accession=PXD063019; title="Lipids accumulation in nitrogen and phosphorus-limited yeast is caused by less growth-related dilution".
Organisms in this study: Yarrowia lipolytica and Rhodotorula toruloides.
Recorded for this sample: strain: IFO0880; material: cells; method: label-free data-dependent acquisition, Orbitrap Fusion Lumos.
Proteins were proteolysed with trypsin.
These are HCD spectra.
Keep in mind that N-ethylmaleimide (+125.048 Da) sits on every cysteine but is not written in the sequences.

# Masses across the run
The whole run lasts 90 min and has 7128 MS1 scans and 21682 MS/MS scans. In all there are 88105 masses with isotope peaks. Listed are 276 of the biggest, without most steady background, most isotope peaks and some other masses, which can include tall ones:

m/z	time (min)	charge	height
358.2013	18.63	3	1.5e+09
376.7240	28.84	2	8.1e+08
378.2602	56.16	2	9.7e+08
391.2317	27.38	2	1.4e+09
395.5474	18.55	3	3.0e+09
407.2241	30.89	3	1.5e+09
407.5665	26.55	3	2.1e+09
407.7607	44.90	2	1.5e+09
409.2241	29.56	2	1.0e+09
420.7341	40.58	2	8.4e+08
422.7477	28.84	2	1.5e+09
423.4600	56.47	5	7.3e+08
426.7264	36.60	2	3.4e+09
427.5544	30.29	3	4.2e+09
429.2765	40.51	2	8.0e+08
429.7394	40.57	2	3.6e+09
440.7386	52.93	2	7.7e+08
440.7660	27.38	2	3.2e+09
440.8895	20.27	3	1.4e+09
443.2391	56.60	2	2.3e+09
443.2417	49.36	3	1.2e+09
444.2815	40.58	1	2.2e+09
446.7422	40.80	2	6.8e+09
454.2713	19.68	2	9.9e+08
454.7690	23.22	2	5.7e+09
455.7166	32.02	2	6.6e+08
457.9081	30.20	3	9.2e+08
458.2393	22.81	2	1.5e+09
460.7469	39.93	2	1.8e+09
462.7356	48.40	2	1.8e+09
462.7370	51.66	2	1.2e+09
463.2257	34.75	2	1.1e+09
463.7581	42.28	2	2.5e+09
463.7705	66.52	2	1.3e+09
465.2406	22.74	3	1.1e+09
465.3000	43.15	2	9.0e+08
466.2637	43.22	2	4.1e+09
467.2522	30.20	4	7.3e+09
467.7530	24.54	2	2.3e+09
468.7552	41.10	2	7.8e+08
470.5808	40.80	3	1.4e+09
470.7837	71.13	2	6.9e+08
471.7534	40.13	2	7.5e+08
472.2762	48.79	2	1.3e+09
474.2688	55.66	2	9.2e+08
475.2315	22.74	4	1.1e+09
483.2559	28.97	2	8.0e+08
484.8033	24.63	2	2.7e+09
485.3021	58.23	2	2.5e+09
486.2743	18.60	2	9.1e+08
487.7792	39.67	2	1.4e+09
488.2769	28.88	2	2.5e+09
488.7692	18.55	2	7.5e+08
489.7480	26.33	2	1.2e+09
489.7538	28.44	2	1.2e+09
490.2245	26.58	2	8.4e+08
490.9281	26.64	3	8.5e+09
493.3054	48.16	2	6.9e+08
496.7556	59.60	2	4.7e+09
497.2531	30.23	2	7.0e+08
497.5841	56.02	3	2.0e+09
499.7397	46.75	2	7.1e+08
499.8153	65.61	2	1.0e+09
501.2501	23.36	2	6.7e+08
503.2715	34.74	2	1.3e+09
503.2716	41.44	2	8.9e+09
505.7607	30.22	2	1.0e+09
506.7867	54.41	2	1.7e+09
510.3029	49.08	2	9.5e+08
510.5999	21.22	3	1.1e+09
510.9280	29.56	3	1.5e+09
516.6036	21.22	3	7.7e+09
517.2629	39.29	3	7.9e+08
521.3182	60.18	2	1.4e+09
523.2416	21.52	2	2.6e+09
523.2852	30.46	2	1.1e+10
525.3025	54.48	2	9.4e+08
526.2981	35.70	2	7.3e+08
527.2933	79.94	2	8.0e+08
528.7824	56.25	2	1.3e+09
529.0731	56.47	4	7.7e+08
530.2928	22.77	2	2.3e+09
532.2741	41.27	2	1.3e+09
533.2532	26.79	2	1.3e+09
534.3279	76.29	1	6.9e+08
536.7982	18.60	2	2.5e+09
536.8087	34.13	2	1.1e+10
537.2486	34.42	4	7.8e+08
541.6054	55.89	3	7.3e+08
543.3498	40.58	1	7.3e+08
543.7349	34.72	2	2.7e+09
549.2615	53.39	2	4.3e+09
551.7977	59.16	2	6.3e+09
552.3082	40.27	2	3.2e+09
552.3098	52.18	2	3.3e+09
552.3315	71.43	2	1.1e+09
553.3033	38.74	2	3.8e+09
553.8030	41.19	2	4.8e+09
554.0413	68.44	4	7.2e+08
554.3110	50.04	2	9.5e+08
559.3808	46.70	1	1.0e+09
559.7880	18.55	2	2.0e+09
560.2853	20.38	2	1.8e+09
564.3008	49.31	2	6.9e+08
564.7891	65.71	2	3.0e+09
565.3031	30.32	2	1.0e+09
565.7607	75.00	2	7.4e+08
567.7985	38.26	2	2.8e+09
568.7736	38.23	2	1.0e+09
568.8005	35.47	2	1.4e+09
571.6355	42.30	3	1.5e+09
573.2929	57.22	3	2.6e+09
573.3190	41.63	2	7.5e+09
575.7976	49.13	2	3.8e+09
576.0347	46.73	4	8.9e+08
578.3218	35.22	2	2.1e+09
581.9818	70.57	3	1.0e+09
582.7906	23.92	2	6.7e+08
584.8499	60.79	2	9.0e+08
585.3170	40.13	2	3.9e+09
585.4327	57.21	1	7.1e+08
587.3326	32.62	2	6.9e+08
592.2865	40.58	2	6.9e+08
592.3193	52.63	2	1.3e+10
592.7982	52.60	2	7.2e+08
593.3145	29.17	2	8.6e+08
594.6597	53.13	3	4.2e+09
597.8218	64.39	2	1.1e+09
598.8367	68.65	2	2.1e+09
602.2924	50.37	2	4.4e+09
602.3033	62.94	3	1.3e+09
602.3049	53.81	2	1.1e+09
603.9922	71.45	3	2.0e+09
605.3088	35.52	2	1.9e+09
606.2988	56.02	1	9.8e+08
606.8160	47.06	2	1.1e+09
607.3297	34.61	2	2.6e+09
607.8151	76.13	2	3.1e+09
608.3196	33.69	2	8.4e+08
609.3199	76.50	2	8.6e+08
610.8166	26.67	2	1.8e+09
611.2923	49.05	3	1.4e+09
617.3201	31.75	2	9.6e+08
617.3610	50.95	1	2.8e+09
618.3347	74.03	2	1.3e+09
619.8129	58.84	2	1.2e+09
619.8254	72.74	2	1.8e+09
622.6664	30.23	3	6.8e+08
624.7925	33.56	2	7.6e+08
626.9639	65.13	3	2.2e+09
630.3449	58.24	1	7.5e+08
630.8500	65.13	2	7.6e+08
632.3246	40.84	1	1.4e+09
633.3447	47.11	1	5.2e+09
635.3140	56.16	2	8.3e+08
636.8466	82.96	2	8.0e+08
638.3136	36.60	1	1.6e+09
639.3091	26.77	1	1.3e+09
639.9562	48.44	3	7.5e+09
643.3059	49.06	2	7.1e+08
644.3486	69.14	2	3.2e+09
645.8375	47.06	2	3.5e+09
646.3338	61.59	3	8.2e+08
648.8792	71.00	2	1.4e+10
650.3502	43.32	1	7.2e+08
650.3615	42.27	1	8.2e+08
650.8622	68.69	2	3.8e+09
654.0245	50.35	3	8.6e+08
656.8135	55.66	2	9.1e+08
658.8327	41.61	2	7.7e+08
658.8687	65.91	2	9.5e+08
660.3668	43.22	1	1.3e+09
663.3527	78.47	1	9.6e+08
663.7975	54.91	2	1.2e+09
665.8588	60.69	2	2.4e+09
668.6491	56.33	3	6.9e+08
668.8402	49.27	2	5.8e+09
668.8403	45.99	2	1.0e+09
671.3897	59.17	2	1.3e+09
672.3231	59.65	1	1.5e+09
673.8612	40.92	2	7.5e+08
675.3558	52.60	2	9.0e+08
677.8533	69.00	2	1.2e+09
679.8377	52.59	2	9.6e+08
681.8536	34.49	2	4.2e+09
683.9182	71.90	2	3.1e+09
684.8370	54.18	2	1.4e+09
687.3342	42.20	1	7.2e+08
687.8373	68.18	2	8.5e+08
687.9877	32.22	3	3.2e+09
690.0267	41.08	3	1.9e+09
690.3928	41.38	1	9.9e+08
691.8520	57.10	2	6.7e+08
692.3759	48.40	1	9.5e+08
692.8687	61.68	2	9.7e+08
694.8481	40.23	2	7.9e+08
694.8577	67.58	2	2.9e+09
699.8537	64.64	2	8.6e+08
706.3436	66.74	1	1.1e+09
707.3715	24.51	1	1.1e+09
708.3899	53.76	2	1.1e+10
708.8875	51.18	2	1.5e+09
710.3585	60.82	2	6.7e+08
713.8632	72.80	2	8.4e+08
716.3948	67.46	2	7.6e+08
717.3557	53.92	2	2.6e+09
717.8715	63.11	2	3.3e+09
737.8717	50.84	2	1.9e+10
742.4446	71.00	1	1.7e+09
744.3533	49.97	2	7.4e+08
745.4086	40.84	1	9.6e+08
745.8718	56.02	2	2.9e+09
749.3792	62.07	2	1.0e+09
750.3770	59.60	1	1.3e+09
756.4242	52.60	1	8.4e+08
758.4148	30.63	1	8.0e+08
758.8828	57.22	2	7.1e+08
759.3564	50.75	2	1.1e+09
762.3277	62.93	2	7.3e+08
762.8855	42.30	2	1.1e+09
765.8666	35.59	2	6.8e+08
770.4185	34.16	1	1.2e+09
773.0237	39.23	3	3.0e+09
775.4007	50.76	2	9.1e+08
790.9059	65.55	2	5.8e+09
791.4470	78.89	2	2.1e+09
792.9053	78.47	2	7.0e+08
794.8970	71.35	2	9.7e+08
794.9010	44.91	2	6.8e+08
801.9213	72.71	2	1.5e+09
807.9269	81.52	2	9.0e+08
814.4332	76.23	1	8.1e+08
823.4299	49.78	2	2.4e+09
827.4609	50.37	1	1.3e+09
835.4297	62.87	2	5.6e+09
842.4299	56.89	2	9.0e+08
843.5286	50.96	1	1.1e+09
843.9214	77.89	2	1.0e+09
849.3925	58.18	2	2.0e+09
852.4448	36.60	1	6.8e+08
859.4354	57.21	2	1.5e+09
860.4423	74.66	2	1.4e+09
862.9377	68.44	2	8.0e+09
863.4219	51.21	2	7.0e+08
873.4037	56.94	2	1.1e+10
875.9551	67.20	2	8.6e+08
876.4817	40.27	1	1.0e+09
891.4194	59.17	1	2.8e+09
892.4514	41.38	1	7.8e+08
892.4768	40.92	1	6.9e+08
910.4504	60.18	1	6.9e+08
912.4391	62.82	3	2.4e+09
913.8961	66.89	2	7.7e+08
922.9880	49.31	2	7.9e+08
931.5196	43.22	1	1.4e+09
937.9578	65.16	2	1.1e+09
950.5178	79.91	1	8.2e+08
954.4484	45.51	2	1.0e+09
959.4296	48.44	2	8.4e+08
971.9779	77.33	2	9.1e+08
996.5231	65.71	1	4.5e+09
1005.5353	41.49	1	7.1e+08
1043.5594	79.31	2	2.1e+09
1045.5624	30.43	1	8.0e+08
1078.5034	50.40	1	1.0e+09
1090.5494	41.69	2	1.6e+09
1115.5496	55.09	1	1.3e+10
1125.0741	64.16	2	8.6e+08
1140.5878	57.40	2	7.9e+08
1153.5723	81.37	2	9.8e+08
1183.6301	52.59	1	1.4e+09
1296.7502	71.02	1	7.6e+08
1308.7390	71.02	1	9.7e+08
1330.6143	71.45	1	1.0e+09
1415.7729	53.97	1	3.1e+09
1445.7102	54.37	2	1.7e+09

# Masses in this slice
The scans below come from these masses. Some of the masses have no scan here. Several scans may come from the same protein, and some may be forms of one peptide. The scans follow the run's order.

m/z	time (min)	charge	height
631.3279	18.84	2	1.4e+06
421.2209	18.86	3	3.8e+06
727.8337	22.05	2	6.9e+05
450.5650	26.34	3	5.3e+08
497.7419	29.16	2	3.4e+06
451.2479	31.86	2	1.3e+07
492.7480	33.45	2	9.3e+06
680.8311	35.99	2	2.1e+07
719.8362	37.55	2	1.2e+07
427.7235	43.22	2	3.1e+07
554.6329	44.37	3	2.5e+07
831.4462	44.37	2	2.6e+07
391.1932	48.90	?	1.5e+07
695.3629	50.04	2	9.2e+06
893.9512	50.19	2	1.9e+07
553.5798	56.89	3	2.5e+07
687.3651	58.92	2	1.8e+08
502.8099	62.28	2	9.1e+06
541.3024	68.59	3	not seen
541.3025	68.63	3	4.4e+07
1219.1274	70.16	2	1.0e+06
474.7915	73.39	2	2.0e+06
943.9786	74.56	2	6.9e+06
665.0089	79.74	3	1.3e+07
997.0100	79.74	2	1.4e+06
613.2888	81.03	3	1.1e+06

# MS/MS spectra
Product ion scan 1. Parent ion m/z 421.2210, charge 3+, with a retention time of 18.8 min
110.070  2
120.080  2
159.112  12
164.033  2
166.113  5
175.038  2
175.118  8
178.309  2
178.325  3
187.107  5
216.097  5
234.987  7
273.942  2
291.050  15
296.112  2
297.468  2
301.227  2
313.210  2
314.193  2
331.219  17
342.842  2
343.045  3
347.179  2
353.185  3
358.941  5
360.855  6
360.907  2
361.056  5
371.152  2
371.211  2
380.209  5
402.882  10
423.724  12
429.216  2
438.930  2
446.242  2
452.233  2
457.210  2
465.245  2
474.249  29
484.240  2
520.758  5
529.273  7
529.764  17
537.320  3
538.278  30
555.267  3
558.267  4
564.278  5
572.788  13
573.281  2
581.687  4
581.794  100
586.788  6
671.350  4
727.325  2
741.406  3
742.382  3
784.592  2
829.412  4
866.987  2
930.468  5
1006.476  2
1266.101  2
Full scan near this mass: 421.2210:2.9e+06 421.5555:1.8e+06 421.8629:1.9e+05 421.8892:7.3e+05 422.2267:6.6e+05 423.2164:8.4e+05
Peak identities:
m/z 159.11: a2+
m/z 166.11: y2++
m/z 175.12: y1+
m/z 187.11: b2+
m/z 216.10: internal SQ
m/z 313.21: y2-H2O+
m/z 314.19: y2-NH3+
m/z 331.22: y2+
m/z 380.21: y6++
m/z 423.72: y7++
m/z 429.22: y3-NH3+
m/z 446.24: y3+
m/z 465.25: y8-H2O++
m/z 474.25: y8++
m/z 529.27: y9-H2O++
m/z 529.76: y9-NH3++
m/z 538.28: y9++
m/z 558.27: y4-NH3+
m/z 572.79: y10-H2O++
m/z 573.28: y10-NH3++
m/z 581.79: y10++
m/z 671.35: y5-NH3+
m/z 741.41: y6-H2O+
m/z 742.38: y6-NH3+
m/z 829.41: y7-NH3+
m/z 930.47: y8-NH3+
Best match: VSQTSALEDRR, 0.99
Protein: Dopey, N-terminal-domain containing protein (FGENESH: predicted gene_2.245, A0A0K3C9K5)

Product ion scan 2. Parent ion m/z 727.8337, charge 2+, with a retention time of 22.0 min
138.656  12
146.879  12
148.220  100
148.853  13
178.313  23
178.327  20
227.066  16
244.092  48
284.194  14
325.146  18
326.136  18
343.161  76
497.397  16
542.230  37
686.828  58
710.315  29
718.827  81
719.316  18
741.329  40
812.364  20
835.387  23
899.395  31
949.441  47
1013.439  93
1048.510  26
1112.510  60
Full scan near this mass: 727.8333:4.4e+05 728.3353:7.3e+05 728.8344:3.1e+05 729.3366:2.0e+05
Peak identities:
m/z 227.07: b2-NH3+
m/z 244.09: b2+
m/z 325.15: b3-H2O+
m/z 326.14: b3-NH3+
m/z 343.16: b3+
m/z 542.23: y4+
m/z 718.83: prec-H2O++
m/z 719.32: prec-NH3++
m/z 741.33: y6+
m/z 812.36: y7+
m/z 899.40: y8+
m/z 949.44: y9-CH4SO+
m/z 1013.44: y9+
m/z 1048.51: y10-CH4SO+
m/z 1112.51: y10+
Best match: QDVVNSAAQTM[Oxidation]M[Oxidation]K, 0.99
Protein: RHTO0S28e01530g1_1 (RHTO0S_28e01530g, A0A061BRF8)

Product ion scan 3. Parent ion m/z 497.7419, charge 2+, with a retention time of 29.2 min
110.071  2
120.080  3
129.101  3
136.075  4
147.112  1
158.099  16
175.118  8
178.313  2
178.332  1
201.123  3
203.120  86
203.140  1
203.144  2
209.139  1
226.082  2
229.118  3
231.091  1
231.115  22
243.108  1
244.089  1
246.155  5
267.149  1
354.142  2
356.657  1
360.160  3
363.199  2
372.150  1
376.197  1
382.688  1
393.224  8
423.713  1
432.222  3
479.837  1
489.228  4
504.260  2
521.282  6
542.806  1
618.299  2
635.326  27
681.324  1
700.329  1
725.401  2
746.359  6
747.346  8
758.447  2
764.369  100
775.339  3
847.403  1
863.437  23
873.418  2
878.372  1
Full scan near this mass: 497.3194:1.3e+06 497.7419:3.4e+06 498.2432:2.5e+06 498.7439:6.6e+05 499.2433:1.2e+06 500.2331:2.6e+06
Peak identities:
m/z 120.08: immonium F
m/z 175.12: y1+
m/z 201.12: internal VE-CO
m/z 203.12: a2+
m/z 229.12: internal VE
m/z 231.12: b2+
m/z 243.11: internal NQ
m/z 246.16: y2+
m/z 354.14: internal ENQ-H2O
m/z 360.16: b3+
m/z 372.15: internal ENQ
m/z 376.20: y3-NH3+
m/z 382.69: y6++
m/z 393.22: y3+
m/z 423.71: y7-NH3++
m/z 432.22: y7++
m/z 489.23: prec-NH3++
m/z 504.26: y4-NH3+
m/z 521.28: y4+
m/z 618.30: y5-NH3+
m/z 635.33: y5+
m/z 746.36: y6-H2O+
m/z 747.35: y6-NH3+
m/z 764.37: y6+
m/z 863.44: y7+
Best match: MVENQFAR, 0.99
Protein: Acyl-CoA dehydrogenase/oxidase, N-terminal and middle domain-containing protein (FGENESH: predicted gene_1.710, A0A0K3C5B5)

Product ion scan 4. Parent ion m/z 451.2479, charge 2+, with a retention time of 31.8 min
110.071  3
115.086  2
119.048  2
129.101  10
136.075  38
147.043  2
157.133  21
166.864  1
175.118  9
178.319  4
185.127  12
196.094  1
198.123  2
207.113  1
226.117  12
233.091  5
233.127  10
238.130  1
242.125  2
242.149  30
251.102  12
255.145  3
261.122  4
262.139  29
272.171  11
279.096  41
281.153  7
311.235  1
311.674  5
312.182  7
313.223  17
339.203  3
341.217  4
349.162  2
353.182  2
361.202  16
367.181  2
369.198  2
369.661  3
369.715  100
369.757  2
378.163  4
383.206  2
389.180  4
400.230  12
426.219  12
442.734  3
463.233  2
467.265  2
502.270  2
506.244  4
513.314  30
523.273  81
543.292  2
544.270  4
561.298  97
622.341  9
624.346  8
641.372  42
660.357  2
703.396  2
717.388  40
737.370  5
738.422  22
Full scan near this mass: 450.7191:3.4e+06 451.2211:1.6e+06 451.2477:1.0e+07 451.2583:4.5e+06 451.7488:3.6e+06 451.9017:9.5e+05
Peak identities:
m/z 136.08: immonium Y
m/z 175.12: y1+
m/z 233.13: a2+
m/z 255.15: y2-NH3+
m/z 261.12: b2+
m/z 272.17: y2+
m/z 339.20: internal PQL
m/z 361.20: y6-NH3++
m/z 369.72: y6++
m/z 383.21: y3-NH3+
m/z 389.18: b3+
m/z 400.23: y3+
m/z 442.73: prec-NH3++
m/z 513.31: y4+
m/z 624.35: y5-NH3+
m/z 641.37: y5+
m/z 738.42: y6+
Best match: YPQLQPR, 0.99
Protein: ubiquitinyl hydrolase 1 (AAT19DRAFT_12059, A0A2T0AF48)

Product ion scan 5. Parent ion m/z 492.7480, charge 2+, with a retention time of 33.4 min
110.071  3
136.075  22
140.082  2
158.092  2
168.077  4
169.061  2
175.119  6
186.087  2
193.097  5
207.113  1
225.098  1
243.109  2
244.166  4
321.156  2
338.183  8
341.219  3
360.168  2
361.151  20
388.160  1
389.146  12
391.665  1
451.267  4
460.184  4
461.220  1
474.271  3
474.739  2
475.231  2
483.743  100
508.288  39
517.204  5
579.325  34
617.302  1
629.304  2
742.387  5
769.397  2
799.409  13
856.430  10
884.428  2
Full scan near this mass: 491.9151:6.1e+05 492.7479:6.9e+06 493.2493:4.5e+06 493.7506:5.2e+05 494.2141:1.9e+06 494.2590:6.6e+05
Peak identities:
m/z 136.08: immonium Y
m/z 158.09: a2+
m/z 168.08: b2-H2O+
m/z 169.06: b2-NH3+
m/z 175.12: y1+
m/z 186.09: b2+
m/z 225.10: b3-H2O+
m/z 243.11: b3+
m/z 321.16: y2-NH3+
m/z 338.18: y2+
m/z 388.16: b4-H2O+
m/z 389.15: b4-NH3+
m/z 451.27: y3+
m/z 460.18: b5-NH3+
m/z 483.74: prec-H2O++
m/z 508.29: y4+
m/z 517.20: b6-NH3+
m/z 579.33: y5+
m/z 629.30: b7-H2O+
m/z 742.39: y6+
m/z 799.41: y7+
m/z 856.43: y8+
Best match: QGGYAGLYR, 0.99
Protein: Putative flavin-adenine dinucleotide transporter (AAT19DRAFT_14159, A0A2T0AAW2)

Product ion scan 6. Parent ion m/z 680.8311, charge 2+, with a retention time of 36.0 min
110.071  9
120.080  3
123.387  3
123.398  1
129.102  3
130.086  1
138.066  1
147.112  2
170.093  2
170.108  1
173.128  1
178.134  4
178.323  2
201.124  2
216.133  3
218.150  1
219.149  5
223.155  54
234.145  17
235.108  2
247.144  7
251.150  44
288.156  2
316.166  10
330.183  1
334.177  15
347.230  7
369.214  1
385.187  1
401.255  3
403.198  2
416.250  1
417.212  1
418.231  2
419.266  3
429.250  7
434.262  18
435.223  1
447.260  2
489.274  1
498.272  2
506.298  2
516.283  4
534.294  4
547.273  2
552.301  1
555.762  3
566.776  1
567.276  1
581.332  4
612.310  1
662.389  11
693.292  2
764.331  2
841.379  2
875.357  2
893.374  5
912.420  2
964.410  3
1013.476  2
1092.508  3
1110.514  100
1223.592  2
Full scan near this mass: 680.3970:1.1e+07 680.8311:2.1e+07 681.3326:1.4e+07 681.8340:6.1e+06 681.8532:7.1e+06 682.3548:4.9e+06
Peak identities:
m/z 110.07: immonium H
m/z 129.10: y1-H2O+
m/z 130.09: y1-NH3+
m/z 147.11: y1+
m/z 201.12: y2-NH3+
m/z 218.15: y2+
m/z 223.16: a2+
m/z 235.11: internal AY
m/z 251.15: b2+
m/z 418.23: y4+
m/z 547.27: y5+
m/z 555.76: y10++
m/z 612.31: y11++
m/z 693.29: internal PTAYME
m/z 841.38: y7+
m/z 912.42: y8+
m/z 1013.48: y9+
m/z 1092.51: y10-H2O+
m/z 1110.51: y10+
m/z 1223.59: y11+
Best match: HIPTAYMEAEAK, 0.99
Protein: Mitochondrial import inner membrane translocase subunit TIM50 (FGENESH: predicted gene_8.261, A0A0K3CJ73)

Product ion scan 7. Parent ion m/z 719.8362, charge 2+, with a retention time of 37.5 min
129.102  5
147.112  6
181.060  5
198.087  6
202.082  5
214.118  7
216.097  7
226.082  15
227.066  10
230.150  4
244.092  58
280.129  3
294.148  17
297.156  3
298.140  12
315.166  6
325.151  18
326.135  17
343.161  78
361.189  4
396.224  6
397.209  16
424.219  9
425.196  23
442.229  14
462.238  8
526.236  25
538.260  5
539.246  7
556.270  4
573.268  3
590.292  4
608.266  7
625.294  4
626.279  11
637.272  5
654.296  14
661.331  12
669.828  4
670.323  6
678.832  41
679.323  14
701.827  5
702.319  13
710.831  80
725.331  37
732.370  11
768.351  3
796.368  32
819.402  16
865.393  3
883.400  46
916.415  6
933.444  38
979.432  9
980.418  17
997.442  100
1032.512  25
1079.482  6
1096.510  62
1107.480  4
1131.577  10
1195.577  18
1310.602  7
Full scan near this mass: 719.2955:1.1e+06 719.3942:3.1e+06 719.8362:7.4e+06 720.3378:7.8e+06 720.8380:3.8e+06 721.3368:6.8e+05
Relative to scan 2, the neutral mass is about 16.00 Da lighter. Shared peaks include that scan's b2+ and b3+. Moved by the same mass: that scan's y4+ to 526.24, y6+ to 725.33, y7+ to 796.37, y8+ to 883.40, y9+ to 997.44.
Peak identities:
m/z 129.10: y1-H2O+
m/z 147.11: y1+
m/z 202.08: internal NS
m/z 214.12: internal VN
m/z 216.10: a2+
m/z 226.08: b2-H2O+
m/z 227.07: b2-NH3+
m/z 230.15: y2-CH4SO+
m/z 244.09: b2+
m/z 294.15: y2+
m/z 315.17: a3+
m/z 325.15: b3-H2O+
m/z 326.14: b3-NH3+
m/z 343.16: b3+
m/z 361.19: y3-CH4SO+
m/z 424.22: b4-H2O+
m/z 442.23: b4+
m/z 462.24: y4-CH4SO+
m/z 526.24: y4+
m/z 538.26: b5-H2O+
m/z 539.25: b5-NH3+
m/z 556.27: b5+
m/z 590.29: y5-CH4SO+
m/z 625.29: b6-H2O+
m/z 626.28: b6-NH3+
m/z 637.27: y5-NH3+
m/z 654.30: y5+
m/z 661.33: y6-CH4SO+
m/z 710.83: prec-H2O++
m/z 725.33: y6+
m/z 732.37: y7-CH4SO+
m/z 768.35: b8-NH3+
m/z 796.37: y7+
m/z 819.40: y8-CH4SO+
m/z 865.39: y8-H2O+
m/z 883.40: y8+
m/z 933.44: y9-CH4SO+
m/z 979.43: y9-H2O+
m/z 980.42: y9-NH3+
m/z 997.44: y9+
m/z 1032.51: y10-CH4SO+
m/z 1079.48: y10-NH3+
m/z 1096.51: y10+
m/z 1131.58: y11-CH4SO+
m/z 1195.58: y11+
m/z 1310.60: y12+
Best match: QDVVNSAAQTMM[Oxidation]K, 0.98
Protein: RHTO0S28e01530g1_1 (RHTO0S_28e01530g, A0A061BRF8)

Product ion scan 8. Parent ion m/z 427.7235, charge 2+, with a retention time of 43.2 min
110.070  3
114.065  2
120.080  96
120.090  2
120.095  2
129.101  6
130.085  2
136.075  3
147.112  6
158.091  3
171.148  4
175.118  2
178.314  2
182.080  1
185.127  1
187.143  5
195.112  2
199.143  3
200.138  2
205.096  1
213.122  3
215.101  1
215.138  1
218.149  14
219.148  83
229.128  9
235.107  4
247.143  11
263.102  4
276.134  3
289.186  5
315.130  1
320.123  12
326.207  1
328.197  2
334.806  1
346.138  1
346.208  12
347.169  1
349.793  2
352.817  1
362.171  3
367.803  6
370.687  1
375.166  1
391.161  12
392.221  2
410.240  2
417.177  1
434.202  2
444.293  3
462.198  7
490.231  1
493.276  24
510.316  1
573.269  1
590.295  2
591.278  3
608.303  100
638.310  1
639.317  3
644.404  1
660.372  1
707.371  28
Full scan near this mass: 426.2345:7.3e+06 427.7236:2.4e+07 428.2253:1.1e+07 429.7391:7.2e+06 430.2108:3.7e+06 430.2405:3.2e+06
Peak identities:
m/z 120.08: immonium F
m/z 129.10: y1-H2O+
m/z 130.09: y1-NH3+
m/z 147.11: y1+
m/z 200.14: y2-H2O+
m/z 205.10: internal FG
m/z 215.10: internal VD
m/z 218.15: y2+
m/z 219.15: a2+
m/z 235.11: internal DF-CO
m/z 247.14: b2+
m/z 263.10: internal DF
m/z 276.13: internal FGA
m/z 289.19: y3+
m/z 320.12: internal DFG
m/z 328.20: y4-H2O+
m/z 346.21: y4+
m/z 347.17: internal FGAA
m/z 362.17: b3+
m/z 391.16: internal DFGA
m/z 493.28: y5+
m/z 590.30: y6-H2O+
m/z 591.28: y6-NH3+
m/z 608.30: y6+
m/z 707.37: y7+
Best match: FVDFGAAK, 0.99
Protein: STE/STE11 protein kinase (FGENESH: predicted gene_1.175, A0A0K3C431)

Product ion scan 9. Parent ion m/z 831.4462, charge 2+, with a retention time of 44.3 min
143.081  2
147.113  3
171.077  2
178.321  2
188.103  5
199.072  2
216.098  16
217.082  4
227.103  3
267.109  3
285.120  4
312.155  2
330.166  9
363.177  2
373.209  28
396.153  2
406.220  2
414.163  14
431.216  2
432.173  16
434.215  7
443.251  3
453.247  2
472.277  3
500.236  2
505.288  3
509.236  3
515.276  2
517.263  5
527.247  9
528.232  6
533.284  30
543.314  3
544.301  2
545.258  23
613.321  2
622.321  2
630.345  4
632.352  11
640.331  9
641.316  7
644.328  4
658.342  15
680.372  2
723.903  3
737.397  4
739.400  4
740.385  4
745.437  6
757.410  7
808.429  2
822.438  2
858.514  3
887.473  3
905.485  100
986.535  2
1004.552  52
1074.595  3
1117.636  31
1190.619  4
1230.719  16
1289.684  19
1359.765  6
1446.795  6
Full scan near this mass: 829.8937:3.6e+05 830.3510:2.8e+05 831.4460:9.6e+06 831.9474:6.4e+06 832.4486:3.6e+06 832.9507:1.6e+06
Peak identities:
m/z 147.11: y1+
m/z 188.10: a2+
m/z 199.07: b2-NH3+
m/z 216.10: b2+
m/z 217.08: internal SE
m/z 227.10: internal PE
m/z 285.12: b3-H2O+
m/z 312.16: internal SEL-H2O
m/z 330.17: internal SEL
m/z 363.18: internal PAGH
m/z 373.21: y3+
m/z 414.16: b4-H2O+
m/z 431.22: internal TSEL
m/z 432.17: b4+
m/z 434.22: internal PAGHA
m/z 443.25: internal SELI
m/z 453.25: y9++
m/z 472.28: y4+
m/z 517.26: a5+
m/z 527.25: b5-H2O+
m/z 528.23: b5-NH3+
m/z 533.28: internal PAGHAV
m/z 543.31: y5+
m/z 545.26: b5+
m/z 630.35: a6+
m/z 640.33: b6-H2O+
m/z 641.32: b6-NH3+
m/z 658.34: b6+
m/z 680.37: y6+
m/z 723.90: y14++
m/z 737.40: y7+
m/z 739.40: b7-H2O+
m/z 740.39: b7-NH3+
m/z 757.41: b7+
m/z 808.43: y8+
m/z 822.44: prec-H2O++
m/z 887.47: y9-H2O+
m/z 905.49: y9+
m/z 986.54: y10-H2O+
m/z 1004.55: y10+
m/z 1117.64: y11+
m/z 1190.62: b12+
m/z 1230.72: y12+
m/z 1289.68: b13+
m/z 1359.77: y13+
m/z 1446.80: y14+
Best match: NTSELIVPAGHAVPEK, 0.99
Protein: BY PROTMAP: gi|472581682|gb|EMS19405.1| caffeoyl-CoA O-methyltransferase [Rhodosporidium toruloides NP11] gi|647398355|emb|CDR42194.1| RHTO0S06e10814g1_1 [Rhodosporidium toruloides] (FGENESH: predicted gene_3.613, A0A0K3CGM6)

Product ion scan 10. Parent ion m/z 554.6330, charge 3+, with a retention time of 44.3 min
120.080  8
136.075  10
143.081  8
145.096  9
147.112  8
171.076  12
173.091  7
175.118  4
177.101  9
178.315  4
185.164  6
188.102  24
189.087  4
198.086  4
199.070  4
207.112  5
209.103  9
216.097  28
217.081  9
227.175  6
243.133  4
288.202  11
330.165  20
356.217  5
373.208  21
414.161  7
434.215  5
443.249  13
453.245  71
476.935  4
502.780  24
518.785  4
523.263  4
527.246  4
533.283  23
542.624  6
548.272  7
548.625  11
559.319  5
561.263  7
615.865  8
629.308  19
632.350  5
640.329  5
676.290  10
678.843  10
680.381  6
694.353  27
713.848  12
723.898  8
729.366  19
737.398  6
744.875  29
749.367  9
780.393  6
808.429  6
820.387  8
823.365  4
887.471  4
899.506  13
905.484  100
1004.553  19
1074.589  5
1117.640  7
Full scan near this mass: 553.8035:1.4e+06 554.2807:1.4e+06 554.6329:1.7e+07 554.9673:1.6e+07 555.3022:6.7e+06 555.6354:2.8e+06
Same neutral mass as scan 9, in a different charge state and at about the same time. Recurring here: scan 9's y6+, y7+, y8+, y9+, y9++, y10+, y11+ and y14++.
Peak identities:
m/z 147.11: y1+
m/z 171.08: internal TS-H2O
m/z 188.10: a2+
m/z 189.09: internal TS
m/z 198.09: b2-H2O+
m/z 199.07: b2-NH3+
m/z 209.10: internal HA
m/z 216.10: b2+
m/z 217.08: internal SE
m/z 227.18: internal LI
m/z 243.13: internal EL
m/z 330.17: internal SEL
m/z 356.22: internal ELI
m/z 373.21: y3+
m/z 414.16: b4-H2O+
m/z 434.22: internal PAGHA
m/z 443.25: internal SELI
m/z 453.25: y9++
m/z 502.78: y10++
m/z 527.25: b5-H2O+
m/z 533.28: internal PAGHAV
m/z 548.63: prec-H2O+++
m/z 559.32: y11++
m/z 615.87: y12++
m/z 640.33: b6-H2O+
m/z 680.38: y6+
m/z 723.90: y14++
m/z 737.40: y7+
m/z 808.43: y8+
m/z 887.47: y9-H2O+
m/z 905.48: y9+
m/z 1004.55: y10+
m/z 1117.64: y11+
Best match: NTSELIVPAGHAVPEK, 0.99
Protein: BY PROTMAP: gi|472581682|gb|EMS19405.1| caffeoyl-CoA O-methyltransferase [Rhodosporidium toruloides NP11] gi|647398355|emb|CDR42194.1| RHTO0S06e10814g1_1 [Rhodosporidium toruloides] (FGENESH: predicted gene_3.613, A0A0K3CGM6)

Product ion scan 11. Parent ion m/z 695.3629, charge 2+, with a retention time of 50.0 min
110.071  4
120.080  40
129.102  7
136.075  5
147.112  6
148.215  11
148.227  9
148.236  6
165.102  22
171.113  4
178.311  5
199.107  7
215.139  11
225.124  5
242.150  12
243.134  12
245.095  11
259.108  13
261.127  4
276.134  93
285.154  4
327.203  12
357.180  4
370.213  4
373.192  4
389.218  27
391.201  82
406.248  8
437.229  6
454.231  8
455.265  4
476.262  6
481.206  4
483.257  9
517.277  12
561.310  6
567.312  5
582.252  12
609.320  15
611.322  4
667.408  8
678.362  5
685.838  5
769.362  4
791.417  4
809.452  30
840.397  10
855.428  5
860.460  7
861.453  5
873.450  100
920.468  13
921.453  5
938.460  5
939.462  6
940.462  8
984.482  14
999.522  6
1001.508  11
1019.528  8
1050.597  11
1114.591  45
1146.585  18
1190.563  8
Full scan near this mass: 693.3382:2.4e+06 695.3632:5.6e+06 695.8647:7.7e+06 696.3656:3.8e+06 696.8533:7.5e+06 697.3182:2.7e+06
Peak identities:
m/z 120.08: immonium F
m/z 129.10: y1-H2O+
m/z 147.11: y1+
m/z 171.11: internal GI
m/z 199.11: internal PT
m/z 242.15: internal QL
m/z 245.10: internal PM[Oxidation]
m/z 259.11: b2-NH3+
m/z 276.13: b2+
m/z 285.15: internal NGI
m/z 327.20: y3-CH4SO+
m/z 373.19: y3-H2O+
m/z 389.22: b3+
m/z 391.20: y3+
m/z 437.23: y8++
m/z 483.26: internal PTNGI
m/z 517.28: b4+
m/z 561.31: y5+
m/z 809.45: y8-CH4SO+
m/z 873.45: y8+
m/z 984.48: y9-NH3+
m/z 999.52: b9+
m/z 1001.51: y9+
m/z 1050.60: y10-CH4SO+
m/z 1114.59: y10+
Best match: FQLQPTNGIPM[Oxidation]K, 0.95
Protein: Mitochondrial import inner membrane translocase subunit TIM50 (FGENESH: predicted gene_8.261, A0A0K3CJ73)

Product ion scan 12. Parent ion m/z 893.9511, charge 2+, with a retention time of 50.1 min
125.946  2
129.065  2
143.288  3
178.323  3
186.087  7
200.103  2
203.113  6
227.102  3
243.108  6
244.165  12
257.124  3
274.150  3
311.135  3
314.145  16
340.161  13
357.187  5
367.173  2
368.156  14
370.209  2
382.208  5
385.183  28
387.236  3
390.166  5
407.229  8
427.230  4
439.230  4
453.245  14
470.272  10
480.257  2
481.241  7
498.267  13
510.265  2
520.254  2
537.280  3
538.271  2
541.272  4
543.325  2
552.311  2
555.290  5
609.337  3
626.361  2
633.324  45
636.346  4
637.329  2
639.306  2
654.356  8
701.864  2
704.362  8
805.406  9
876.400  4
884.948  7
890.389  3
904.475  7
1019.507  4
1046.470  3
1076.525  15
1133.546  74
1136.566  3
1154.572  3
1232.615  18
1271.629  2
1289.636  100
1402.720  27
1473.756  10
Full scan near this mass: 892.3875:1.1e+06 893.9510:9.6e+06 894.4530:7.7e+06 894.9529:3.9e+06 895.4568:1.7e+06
Peak identities:
m/z 129.07: b2+
m/z 186.09: b3+
m/z 200.10: internal QA
m/z 227.10: internal PE
m/z 243.11: internal GGQ
m/z 244.17: y2+
m/z 257.12: internal GQA
m/z 314.15: b4+
m/z 357.19: a5+
m/z 367.17: b5-H2O+
m/z 368.16: b5-NH3+
m/z 370.21: internal GQAI
m/z 385.18: b5+
m/z 390.17: internal PEY
m/z 407.23: y3+
m/z 470.27: a6+
m/z 480.26: b6-H2O+
m/z 481.24: b6-NH3+
m/z 498.27: b6+
m/z 537.28: b7-H2O+
m/z 555.29: b7+
m/z 626.36: a8+
m/z 633.32: y5+
m/z 636.35: b8-H2O+
m/z 637.33: b8-NH3+
m/z 654.36: b8+
m/z 701.86: y14++
m/z 704.36: y6+
m/z 805.41: y7+
m/z 884.95: prec-H2O++
m/z 904.48: y8+
m/z 1019.51: y9+
m/z 1076.53: y10+
m/z 1133.55: y11+
m/z 1136.57: b14-H2O+
m/z 1154.57: b14+
m/z 1232.62: y12+
m/z 1271.63: y13-H2O+
m/z 1289.64: y13+
m/z 1402.72: y14+
m/z 1473.76: y15+
Best match: AGGQAIGVGGDVTAPEYPK, 0.99
Protein: 3-oxoacyl-[acyl-carrier protein] reductase (Rt10032_c15g5414, A0A511KM25)

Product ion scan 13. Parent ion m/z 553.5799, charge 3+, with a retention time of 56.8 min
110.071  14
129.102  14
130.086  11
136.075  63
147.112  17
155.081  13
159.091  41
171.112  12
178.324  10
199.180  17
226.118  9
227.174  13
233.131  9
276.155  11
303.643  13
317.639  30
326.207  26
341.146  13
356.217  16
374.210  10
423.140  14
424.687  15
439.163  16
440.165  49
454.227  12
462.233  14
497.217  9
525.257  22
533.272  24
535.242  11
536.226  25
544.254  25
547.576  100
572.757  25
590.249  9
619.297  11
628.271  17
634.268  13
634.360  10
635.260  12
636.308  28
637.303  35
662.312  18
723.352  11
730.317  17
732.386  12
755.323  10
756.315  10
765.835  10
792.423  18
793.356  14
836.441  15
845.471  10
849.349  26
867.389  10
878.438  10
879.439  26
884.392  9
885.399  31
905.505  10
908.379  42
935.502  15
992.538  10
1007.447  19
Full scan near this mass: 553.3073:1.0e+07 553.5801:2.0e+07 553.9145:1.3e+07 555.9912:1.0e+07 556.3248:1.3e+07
Peak identities:
m/z 110.07: immonium H
m/z 129.10: y1-H2O+
m/z 130.09: y1-NH3+
m/z 147.11: y1+
m/z 159.09: immonium W
m/z 276.16: y2+
m/z 317.64: b5-H2O++
m/z 424.69: b7-H2O++
m/z 462.23: y3+
m/z 497.22: b4-H2O+
m/z 533.27: y4+
m/z 547.58: prec-H2O+++
m/z 572.76: y9++
m/z 590.25: b10-H2O++
m/z 628.27: y10-H2O++
m/z 634.27: b5-H2O+
m/z 635.26: b5-NH3+
m/z 662.31: y5+
m/z 730.32: y11++
m/z 765.84: y12++
m/z 793.36: y6+
m/z 849.35: b7-NH3+
m/z 908.38: y7+
m/z 1007.45: y8+
Best match: QAWEHVDMEAWEK, 0.99
Protein: Acyl-CoA N-acyltransferase (FGENESH: predicted gene_7.71, A0A0K3CH26)

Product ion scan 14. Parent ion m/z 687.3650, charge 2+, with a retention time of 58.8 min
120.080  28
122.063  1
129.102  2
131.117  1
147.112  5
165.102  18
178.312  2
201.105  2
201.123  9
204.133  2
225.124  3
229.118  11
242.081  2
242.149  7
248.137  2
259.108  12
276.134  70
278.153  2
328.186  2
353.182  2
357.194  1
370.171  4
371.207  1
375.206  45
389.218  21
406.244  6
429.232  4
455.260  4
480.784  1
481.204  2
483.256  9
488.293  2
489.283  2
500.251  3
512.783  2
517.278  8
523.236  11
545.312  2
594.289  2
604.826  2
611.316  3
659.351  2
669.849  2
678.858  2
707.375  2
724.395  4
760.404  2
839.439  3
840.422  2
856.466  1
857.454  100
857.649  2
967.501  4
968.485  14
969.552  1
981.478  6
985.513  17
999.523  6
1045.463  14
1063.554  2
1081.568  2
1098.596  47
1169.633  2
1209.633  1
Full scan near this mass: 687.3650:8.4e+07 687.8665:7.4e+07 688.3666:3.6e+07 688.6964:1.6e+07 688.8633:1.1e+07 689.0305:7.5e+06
Against scan 11, the neutral mass is about 16.00 Da lighter. Shared peaks include that scan's b2+, b3+, b4+, b9+ and y1+. Shifted by that mass, divided by the ion's charge: that scan's y3+ to 375.21, y5+ to 545.31, y8+ to 857.45, y8++ to 429.23, y9+ to 985.51.
Peak identities:
m/z 120.08: immonium F
m/z 129.10: y1-H2O+
m/z 147.11: y1+
m/z 242.15: internal QL
m/z 248.14: a2+
m/z 259.11: b2-NH3+
m/z 276.13: b2+
m/z 278.15: y2+
m/z 357.19: y3-H2O+
m/z 370.17: internal PTNG
m/z 371.21: b3-H2O+
m/z 375.21: y3+
m/z 389.22: b3+
m/z 429.23: y8++
m/z 483.26: internal PTNGI
m/z 488.29: y4+
m/z 489.28: a4+
m/z 500.25: b4-NH3+
m/z 517.28: b4+
m/z 545.31: y5+
m/z 604.83: y11-H2O++
m/z 659.35: y6+
m/z 678.86: prec-NH3++
m/z 760.40: y7+
m/z 839.44: y8-H2O+
m/z 840.42: y8-NH3+
m/z 857.45: y8+
m/z 967.50: y9-H2O+
m/z 968.49: y9-NH3+
m/z 985.51: y9+
m/z 999.52: b9+
m/z 1081.57: y10-NH3+
m/z 1098.60: y10+
Best match: FQLQPTNGIPMK, 0.99
Protein: Mitochondrial import inner membrane translocase subunit TIM50 (FGENESH: predicted gene_8.261, A0A0K3CJ73)

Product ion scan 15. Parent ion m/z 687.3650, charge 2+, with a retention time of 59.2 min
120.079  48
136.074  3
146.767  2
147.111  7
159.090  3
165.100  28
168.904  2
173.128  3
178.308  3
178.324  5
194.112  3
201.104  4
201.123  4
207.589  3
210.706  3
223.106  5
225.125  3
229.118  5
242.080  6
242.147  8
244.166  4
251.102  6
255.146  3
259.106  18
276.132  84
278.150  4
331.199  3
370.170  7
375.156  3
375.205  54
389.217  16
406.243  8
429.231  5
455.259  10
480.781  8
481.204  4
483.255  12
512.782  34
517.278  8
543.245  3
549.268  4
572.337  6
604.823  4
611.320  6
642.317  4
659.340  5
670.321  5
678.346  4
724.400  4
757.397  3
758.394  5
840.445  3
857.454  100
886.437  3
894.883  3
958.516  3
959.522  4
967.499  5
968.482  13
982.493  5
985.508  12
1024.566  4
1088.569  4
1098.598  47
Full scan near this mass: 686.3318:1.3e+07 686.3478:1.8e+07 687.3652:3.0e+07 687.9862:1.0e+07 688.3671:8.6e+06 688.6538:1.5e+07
The same precursor as scan 14 and at about the same time. Shared peaks include that scan's b4+, y1+, y2+, y3+, y8+, y8++, y9+ and y10+.
Peak identities:
m/z 120.08: immonium F
m/z 147.11: y1+
m/z 242.15: internal QL
m/z 259.11: b2-NH3+
m/z 276.13: b2+
m/z 278.15: y2+
m/z 370.17: internal PTNG
m/z 375.21: y3+
m/z 389.22: b3+
m/z 429.23: y8++
m/z 483.26: internal PTNGI
m/z 517.28: b4+
m/z 604.82: y11-H2O++
m/z 642.32: y6-NH3+
m/z 857.45: y8+
m/z 886.44: b8+
m/z 967.50: y9-H2O+
m/z 968.48: y9-NH3+
m/z 982.49: b9-NH3+
m/z 985.51: y9+
m/z 1098.60: y10+
Best match: FQLQPTNGIPMK, 0.99
Protein: Mitochondrial import inner membrane translocase subunit TIM50 (FGENESH: predicted gene_8.261, A0A0K3CJ73)

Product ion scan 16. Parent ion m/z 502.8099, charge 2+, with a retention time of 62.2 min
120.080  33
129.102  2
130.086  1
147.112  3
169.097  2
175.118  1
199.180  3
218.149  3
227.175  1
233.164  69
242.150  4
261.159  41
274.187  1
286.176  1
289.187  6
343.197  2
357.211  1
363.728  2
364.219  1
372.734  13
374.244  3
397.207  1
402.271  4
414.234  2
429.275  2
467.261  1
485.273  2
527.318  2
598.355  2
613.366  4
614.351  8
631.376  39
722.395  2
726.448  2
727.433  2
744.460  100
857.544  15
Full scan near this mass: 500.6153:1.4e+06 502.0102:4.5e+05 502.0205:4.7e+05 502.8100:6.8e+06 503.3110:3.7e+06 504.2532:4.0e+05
Peak identities:
m/z 120.08: immonium F
m/z 129.10: y1-H2O+
m/z 130.09: y1-NH3+
m/z 147.11: y1+
m/z 199.18: internal LI-CO
m/z 218.15: y2+
m/z 227.18: internal LI
m/z 233.16: a2+
m/z 242.15: internal IQ
m/z 261.16: b2+
m/z 286.18: internal TLA
m/z 289.19: y3+
m/z 343.20: internal IQT
m/z 357.21: internal TLAA
m/z 363.73: y7-H2O++
m/z 364.22: y7-NH3++
m/z 372.73: y7++
m/z 374.24: b3+
m/z 402.27: y4+
m/z 414.23: internal QTLA
m/z 429.28: y8++
m/z 485.27: b4-NH3+
m/z 613.37: y6-H2O+
m/z 614.35: y6-NH3+
m/z 631.38: y6+
m/z 726.45: y7-H2O+
m/z 727.43: y7-NH3+
m/z 744.46: y7+
m/z 857.54: y8+
Best match: FLIQTLAAK, 0.98
Protein: Dopey, N-terminal-domain containing protein (FGENESH: predicted gene_2.245, A0A0K3C9K5)

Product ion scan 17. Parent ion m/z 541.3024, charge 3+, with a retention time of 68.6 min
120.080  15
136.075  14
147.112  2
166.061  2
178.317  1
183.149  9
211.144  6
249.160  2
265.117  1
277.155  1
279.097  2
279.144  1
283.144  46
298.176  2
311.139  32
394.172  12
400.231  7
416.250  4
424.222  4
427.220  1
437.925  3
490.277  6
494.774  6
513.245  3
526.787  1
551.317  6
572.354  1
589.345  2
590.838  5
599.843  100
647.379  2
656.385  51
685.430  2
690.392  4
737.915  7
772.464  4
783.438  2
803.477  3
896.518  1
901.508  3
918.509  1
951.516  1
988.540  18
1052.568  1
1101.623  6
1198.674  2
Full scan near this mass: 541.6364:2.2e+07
Peak identities:
m/z 120.08: immonium F
m/z 136.08: immonium Y
m/z 147.11: y1+
m/z 183.15: internal LP-CO
m/z 211.14: internal LP
m/z 249.16: internal YL-CO
m/z 277.16: internal YL
m/z 283.14: a2+
m/z 298.18: internal PLS
m/z 311.14: b2+
m/z 400.23: y11+++
m/z 416.25: y4+
m/z 424.22: b3+
m/z 427.22: internal PLSE
m/z 437.93: y12+++
m/z 494.77: y9++
m/z 551.32: y10++
m/z 572.35: y5+
m/z 590.84: y11-H2O++
m/z 599.84: y11++
m/z 647.38: y12-H2O++
m/z 656.39: y12++
m/z 685.43: y6+
m/z 737.92: y13++
m/z 772.46: y7+
m/z 901.51: y8+
m/z 988.54: y9+
m/z 1101.62: y10+
m/z 1198.67: y11+
Best match: FYLPLSESLRPATK, 0.99
Protein: Dopey, N-terminal-domain containing protein (FGENESH: predicted gene_2.245, A0A0K3C9K5)

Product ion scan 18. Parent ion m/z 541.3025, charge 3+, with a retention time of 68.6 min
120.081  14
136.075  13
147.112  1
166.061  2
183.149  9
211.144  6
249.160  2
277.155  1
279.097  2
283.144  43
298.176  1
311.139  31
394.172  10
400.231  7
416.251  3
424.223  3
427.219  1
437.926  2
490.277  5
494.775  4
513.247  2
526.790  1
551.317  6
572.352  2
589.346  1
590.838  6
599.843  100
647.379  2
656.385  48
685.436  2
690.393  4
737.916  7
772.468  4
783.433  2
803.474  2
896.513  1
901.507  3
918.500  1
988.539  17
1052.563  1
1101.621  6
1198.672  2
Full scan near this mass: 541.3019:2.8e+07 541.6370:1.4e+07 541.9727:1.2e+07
The same precursor as scan 17 and at about the same time. Shared peaks include that scan's y10+, y10++, y11+, y11++, y11+++, y12++, y12+++ and y13++.
Peak identities:
m/z 120.08: immonium F
m/z 136.08: immonium Y
m/z 147.11: y1+
m/z 183.15: internal LP-CO
m/z 211.14: internal LP
m/z 249.16: internal YL-CO
m/z 277.16: internal YL
m/z 283.14: a2+
m/z 298.18: internal PLS
m/z 311.14: b2+
m/z 400.23: y11+++
m/z 416.25: y4+
m/z 424.22: b3+
m/z 427.22: internal PLSE
m/z 437.93: y12+++
m/z 494.78: y9++
m/z 551.32: y10++
m/z 572.35: y5+
m/z 590.84: y11-H2O++
m/z 599.84: y11++
m/z 647.38: y12-H2O++
m/z 656.39: y12++
m/z 685.44: y6+
m/z 737.92: y13++
m/z 772.47: y7+
m/z 901.51: y8+
m/z 988.54: y9+
m/z 1101.62: y10+
m/z 1198.67: y11+
Best match: FYLPLSESLRPATK, 0.99
Protein: Dopey, N-terminal-domain containing protein (FGENESH: predicted gene_2.245, A0A0K3C9K5)

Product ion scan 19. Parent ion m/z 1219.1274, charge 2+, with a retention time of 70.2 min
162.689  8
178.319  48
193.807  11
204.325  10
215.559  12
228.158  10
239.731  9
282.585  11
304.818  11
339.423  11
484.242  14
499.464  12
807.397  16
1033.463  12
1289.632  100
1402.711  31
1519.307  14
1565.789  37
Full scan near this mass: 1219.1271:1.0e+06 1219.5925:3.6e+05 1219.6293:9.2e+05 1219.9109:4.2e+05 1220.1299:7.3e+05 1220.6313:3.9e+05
Peak identities:
m/z 484.24: b5-H2O+
m/z 807.40: y9+
m/z 1289.63: y14+
m/z 1402.71: y15+
m/z 1565.79: y16+
Best match: AIESTITGVYLPASQVGSVSGEGSK, 0.60; alternatively none of these, 0.40
Protein: Proteophosphoglycan ppg4 (AAT19DRAFT_16049, A0A2T0A5U6), if the peptide is right

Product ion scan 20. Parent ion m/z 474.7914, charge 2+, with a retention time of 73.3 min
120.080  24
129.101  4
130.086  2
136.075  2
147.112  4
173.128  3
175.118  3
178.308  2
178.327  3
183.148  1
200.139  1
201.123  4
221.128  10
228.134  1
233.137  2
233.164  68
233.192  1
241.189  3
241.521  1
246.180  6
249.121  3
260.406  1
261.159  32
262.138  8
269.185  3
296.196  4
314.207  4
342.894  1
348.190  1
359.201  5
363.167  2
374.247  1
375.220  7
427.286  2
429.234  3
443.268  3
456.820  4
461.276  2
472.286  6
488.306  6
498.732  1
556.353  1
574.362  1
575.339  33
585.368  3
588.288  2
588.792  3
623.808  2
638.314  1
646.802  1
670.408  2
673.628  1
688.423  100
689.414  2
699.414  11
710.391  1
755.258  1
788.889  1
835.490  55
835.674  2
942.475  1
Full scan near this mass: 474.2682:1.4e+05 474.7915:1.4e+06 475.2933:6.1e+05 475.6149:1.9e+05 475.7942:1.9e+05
Peak identities:
m/z 120.08: immonium F
m/z 129.10: y1-H2O+
m/z 130.09: y1-NH3+
m/z 147.11: y1+
m/z 173.13: internal IS-CO
m/z 201.12: internal IS
m/z 233.16: a2+
m/z 261.16: b2+
m/z 262.14: y2+
m/z 296.20: internal ISL-H2O
m/z 314.21: internal ISL
m/z 348.19: internal FIS
m/z 374.25: b3+
m/z 375.22: y3+
m/z 429.23: internal SLLD
m/z 443.27: b4-H2O+
m/z 461.28: b4+
m/z 488.31: y4+
m/z 556.35: b5-H2O+
m/z 574.36: b5+
m/z 575.34: y5+
m/z 670.41: y6-H2O+
m/z 688.42: y6+
m/z 835.49: y7+
Best match: IFISLLDK, 0.99
Protein: Dopey, N-terminal-domain containing protein (FGENESH: predicted gene_2.245, A0A0K3C9K5)

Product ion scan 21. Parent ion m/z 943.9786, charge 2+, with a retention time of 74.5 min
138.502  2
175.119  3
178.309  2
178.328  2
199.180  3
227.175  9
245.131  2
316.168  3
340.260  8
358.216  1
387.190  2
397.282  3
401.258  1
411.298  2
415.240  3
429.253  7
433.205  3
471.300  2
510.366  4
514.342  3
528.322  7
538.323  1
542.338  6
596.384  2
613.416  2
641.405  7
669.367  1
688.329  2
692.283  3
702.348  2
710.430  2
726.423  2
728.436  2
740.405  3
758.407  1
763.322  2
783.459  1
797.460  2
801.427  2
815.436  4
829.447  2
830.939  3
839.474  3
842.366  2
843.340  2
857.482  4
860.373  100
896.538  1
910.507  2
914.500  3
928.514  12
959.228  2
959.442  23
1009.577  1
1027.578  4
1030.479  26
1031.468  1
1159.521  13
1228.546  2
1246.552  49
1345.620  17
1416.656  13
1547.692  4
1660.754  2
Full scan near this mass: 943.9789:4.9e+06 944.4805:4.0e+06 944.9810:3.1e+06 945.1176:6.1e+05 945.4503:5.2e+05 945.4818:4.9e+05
Peak identities:
m/z 175.12: y1+
m/z 199.18: a2+
m/z 227.18: b2+
m/z 245.13: internal LM
m/z 316.17: internal LMA
m/z 340.26: b3+
m/z 358.22: internal LLM
m/z 387.19: internal AVSE
m/z 429.25: internal LLMA
m/z 433.21: y3+
m/z 471.30: b4+
m/z 514.34: a5+
m/z 542.34: b5+
m/z 641.41: b6+
m/z 692.28: y6+
m/z 710.43: b7-H2O+
m/z 728.44: b7+
m/z 763.32: y7+
m/z 839.47: b8-H2O+
m/z 842.37: y8-H2O+
m/z 843.34: y8-NH3+
m/z 857.48: b8+
m/z 860.37: y8+
m/z 910.51: b9-H2O+
m/z 928.51: b9+
m/z 959.44: y9+
m/z 1009.58: b10-H2O+
m/z 1027.58: b10+
m/z 1030.48: y10+
m/z 1159.52: y11+
m/z 1228.55: y12-H2O+
m/z 1246.55: y12+
m/z 1345.62: y13+
m/z 1416.66: y14+
m/z 1547.69: y15+
Best match: LLLMAVSEAVPAGSDEER, 0.99
Protein: Dopey, N-terminal-domain containing protein (FGENESH: predicted gene_2.245, A0A0K3C9K5)

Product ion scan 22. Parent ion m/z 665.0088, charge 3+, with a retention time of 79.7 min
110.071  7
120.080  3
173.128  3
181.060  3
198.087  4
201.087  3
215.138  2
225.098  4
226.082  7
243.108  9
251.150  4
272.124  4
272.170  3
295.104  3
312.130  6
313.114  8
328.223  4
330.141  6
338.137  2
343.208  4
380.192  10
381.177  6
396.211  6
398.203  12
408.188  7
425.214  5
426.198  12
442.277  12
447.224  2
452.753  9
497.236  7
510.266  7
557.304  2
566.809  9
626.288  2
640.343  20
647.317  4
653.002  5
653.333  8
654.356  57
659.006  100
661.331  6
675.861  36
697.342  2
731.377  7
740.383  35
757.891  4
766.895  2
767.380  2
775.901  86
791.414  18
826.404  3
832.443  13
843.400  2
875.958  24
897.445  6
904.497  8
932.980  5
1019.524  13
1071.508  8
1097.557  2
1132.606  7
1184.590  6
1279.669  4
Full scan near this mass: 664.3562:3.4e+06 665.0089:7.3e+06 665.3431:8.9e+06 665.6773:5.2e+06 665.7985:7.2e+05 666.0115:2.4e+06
Peak identities:
m/z 110.07: immonium H
m/z 120.08: immonium F
m/z 201.09: internal AE
m/z 225.10: b2-H2O+
m/z 226.08: b2-NH3+
m/z 243.11: b2+
m/z 251.15: internal LH
m/z 272.12: internal AEA
m/z 272.17: y2+
m/z 312.13: b3-H2O+
m/z 313.11: b3-NH3+
m/z 330.14: b3+
m/z 343.21: y3+
m/z 396.21: y7++
m/z 425.21: b4-H2O+
m/z 426.20: b4-NH3+
m/z 442.28: y4+
m/z 447.22: internal AFLD
m/z 452.75: y8++
m/z 497.24: b5-NH3+
m/z 510.27: y9++
m/z 557.30: y5+
m/z 566.81: y10++
m/z 640.34: y11++
m/z 654.36: y6+
m/z 659.01: prec-H2O+++
m/z 661.33: b12-H2O++
m/z 675.86: y12++
m/z 731.38: y13-H2O++
m/z 740.38: y13++
m/z 766.90: y14-H2O++
m/z 775.90: y14++
m/z 791.41: y7+
m/z 832.44: y15++
m/z 843.40: b8-H2O+
m/z 875.96: y16++
m/z 904.50: y8+
m/z 932.98: y17++
m/z 1019.52: y9+
m/z 1071.51: b10-H2O+
m/z 1132.61: y10+
m/z 1184.59: b11-H2O+
m/z 1279.67: y11+
Best match: QNSIAEAFLDLHPDVAPR, 0.99
Protein: Mitochondrial import inner membrane translocase subunit TIM50 (FGENESH: predicted gene_8.261, A0A0K3CJ73)

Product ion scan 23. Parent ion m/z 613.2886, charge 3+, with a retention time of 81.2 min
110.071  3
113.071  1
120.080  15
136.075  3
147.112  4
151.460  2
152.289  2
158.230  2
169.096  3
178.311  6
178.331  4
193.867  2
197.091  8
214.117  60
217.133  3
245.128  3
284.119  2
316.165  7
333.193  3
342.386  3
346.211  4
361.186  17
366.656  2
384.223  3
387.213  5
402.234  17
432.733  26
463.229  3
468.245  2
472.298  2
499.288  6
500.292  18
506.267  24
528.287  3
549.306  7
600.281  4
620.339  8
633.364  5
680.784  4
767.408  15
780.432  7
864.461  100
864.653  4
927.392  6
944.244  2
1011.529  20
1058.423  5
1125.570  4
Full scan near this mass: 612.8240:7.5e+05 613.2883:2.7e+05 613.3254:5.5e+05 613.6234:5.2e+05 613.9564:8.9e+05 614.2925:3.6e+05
Peak identities:
m/z 110.07: immonium H
m/z 120.08: immonium F
m/z 147.11: y1+
m/z 600.28: b5+
m/z 633.36: y5+
m/z 780.43: y6+
m/z 927.39: b8+
m/z 1058.42: b9+
Best match: M[Oxidation]LHTTPDDMFELMLK, 0.90
Protein: 3-oxoacyl-[acyl-carrier protein] reductase (Rt10032_c15g5414, A0A511KM25)

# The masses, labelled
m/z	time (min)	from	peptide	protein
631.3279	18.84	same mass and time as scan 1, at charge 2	VSQTSALEDRR	Dopey, N-terminal-domain containing protein (A0A0K3C9K5)
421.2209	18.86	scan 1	VSQTSALEDRR	Dopey, N-terminal-domain containing protein (A0A0K3C9K5)
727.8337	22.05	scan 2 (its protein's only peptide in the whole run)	QDVVNSAAQTM[Oxidation]M[Oxidation]K	RHTO0S28e01530g1_1 (A0A061BRF8) (rests on one peptide)
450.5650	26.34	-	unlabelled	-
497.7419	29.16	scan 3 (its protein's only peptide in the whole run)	MVENQFAR	Acyl-CoA dehydrogenase/oxidase, N-terminal and middle domain-containing protein (A0A0K3C5B5) (rests on one peptide)
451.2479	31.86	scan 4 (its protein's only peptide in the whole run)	YPQLQPR	ubiquitinyl hydrolase 1 (A0A2T0AF48) (rests on one peptide)
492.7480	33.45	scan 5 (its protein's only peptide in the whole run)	QGGYAGLYR	Putative flavin-adenine dinucleotide transporter (A0A2T0AAW2) (rests on one peptide)
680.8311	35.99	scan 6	HIPTAYMEAEAK	Mitochondrial import inner membrane translocase subunit TIM50 (A0A0K3CJ73)
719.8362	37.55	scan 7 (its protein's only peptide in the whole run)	QDVVNSAAQTMM[Oxidation]K	RHTO0S28e01530g1_1 (A0A061BRF8) (rests on one peptide)
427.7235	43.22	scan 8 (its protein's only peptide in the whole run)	FVDFGAAK	STE/STE11 protein kinase (A0A0K3C431) (rests on one peptide)
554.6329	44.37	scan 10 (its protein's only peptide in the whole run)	NTSELIVPAGHAVPEK	BY PROTMAP: gi|472581682|gb|EMS19405.1| caffeoyl-CoA O-methyltransferase [Rhodosporidium toruloides NP11] gi|647398355|emb|CDR42194.1| RHTO0S06e10814g1_1 [Rhodosporidium toruloides] (A0A0K3CGM6) (rests on one peptide)
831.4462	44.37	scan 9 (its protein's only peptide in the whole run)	NTSELIVPAGHAVPEK	BY PROTMAP: gi|472581682|gb|EMS19405.1| caffeoyl-CoA O-methyltransferase [Rhodosporidium toruloides NP11] gi|647398355|emb|CDR42194.1| RHTO0S06e10814g1_1 [Rhodosporidium toruloides] (A0A0K3CGM6) (rests on one peptide)
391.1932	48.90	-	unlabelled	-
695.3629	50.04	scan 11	FQLQPTNGIPM[Oxidation]K	Mitochondrial import inner membrane translocase subunit TIM50 (A0A0K3CJ73)
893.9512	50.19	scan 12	AGGQAIGVGGDVTAPEYPK	3-oxoacyl-[acyl-carrier protein] reductase (A0A511KM25)
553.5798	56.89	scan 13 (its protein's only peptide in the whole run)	QAWEHVDMEAWEK	Acyl-CoA N-acyltransferase (A0A0K3CH26) (rests on one peptide)
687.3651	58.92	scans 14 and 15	FQLQPTNGIPMK	Mitochondrial import inner membrane translocase subunit TIM50 (A0A0K3CJ73)
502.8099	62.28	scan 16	FLIQTLAAK	Dopey, N-terminal-domain containing protein (A0A0K3C9K5)
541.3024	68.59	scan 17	FYLPLSESLRPATK	Dopey, N-terminal-domain containing protein (A0A0K3C9K5)
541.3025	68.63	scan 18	FYLPLSESLRPATK	Dopey, N-terminal-domain containing protein (A0A0K3C9K5)
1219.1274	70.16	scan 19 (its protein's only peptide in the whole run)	AIESTITGVYLPASQVGSVSGEGSK (uncertain)	Proteophosphoglycan ppg4 (A0A2T0A5U6), if the peptide is right (rests on one peptide)
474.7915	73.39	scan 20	IFISLLDK	Dopey, N-terminal-domain containing protein (A0A0K3C9K5)
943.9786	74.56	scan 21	LLLMAVSEAVPAGSDEER	Dopey, N-terminal-domain containing protein (A0A0K3C9K5)
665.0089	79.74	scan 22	QNSIAEAFLDLHPDVAPR	Mitochondrial import inner membrane translocase subunit TIM50 (A0A0K3CJ73)
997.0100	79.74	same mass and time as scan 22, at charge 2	QNSIAEAFLDLHPDVAPR	Mitochondrial import inner membrane translocase subunit TIM50 (A0A0K3CJ73)
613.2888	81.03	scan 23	M[Oxidation]LHTTPDDMFELMLK	3-oxoacyl-[acyl-carrier protein] reductase (A0A511KM25)

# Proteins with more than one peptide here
- Scans 1, 16, 17, 18, 20 and 21: 5 peptides of Dopey, N-terminal-domain containing protein (FGENESH: predicted gene_2.245, A0A0K3C9K5). These scans cover residues 184-197, 415-422, 733-741, 1172-1189 and 1415-1425 of its 1877 residues.
- Scans 6, 11, 14, 15 and 22: 3 peptides of Mitochondrial import inner membrane translocase subunit TIM50 (FGENESH: predicted gene_8.261, A0A0K3CJ73). These scans cover residues 121-138, 368-379 and 422-433 of its 536 residues.
- Scans 12 and 23: 2 peptides of 3-oxoacyl-[acyl-carrier protein] reductase (Rt10032_c15g5414, A0A511KM25). These scans cover residues 73-91 and 118-132 of its 296 residues.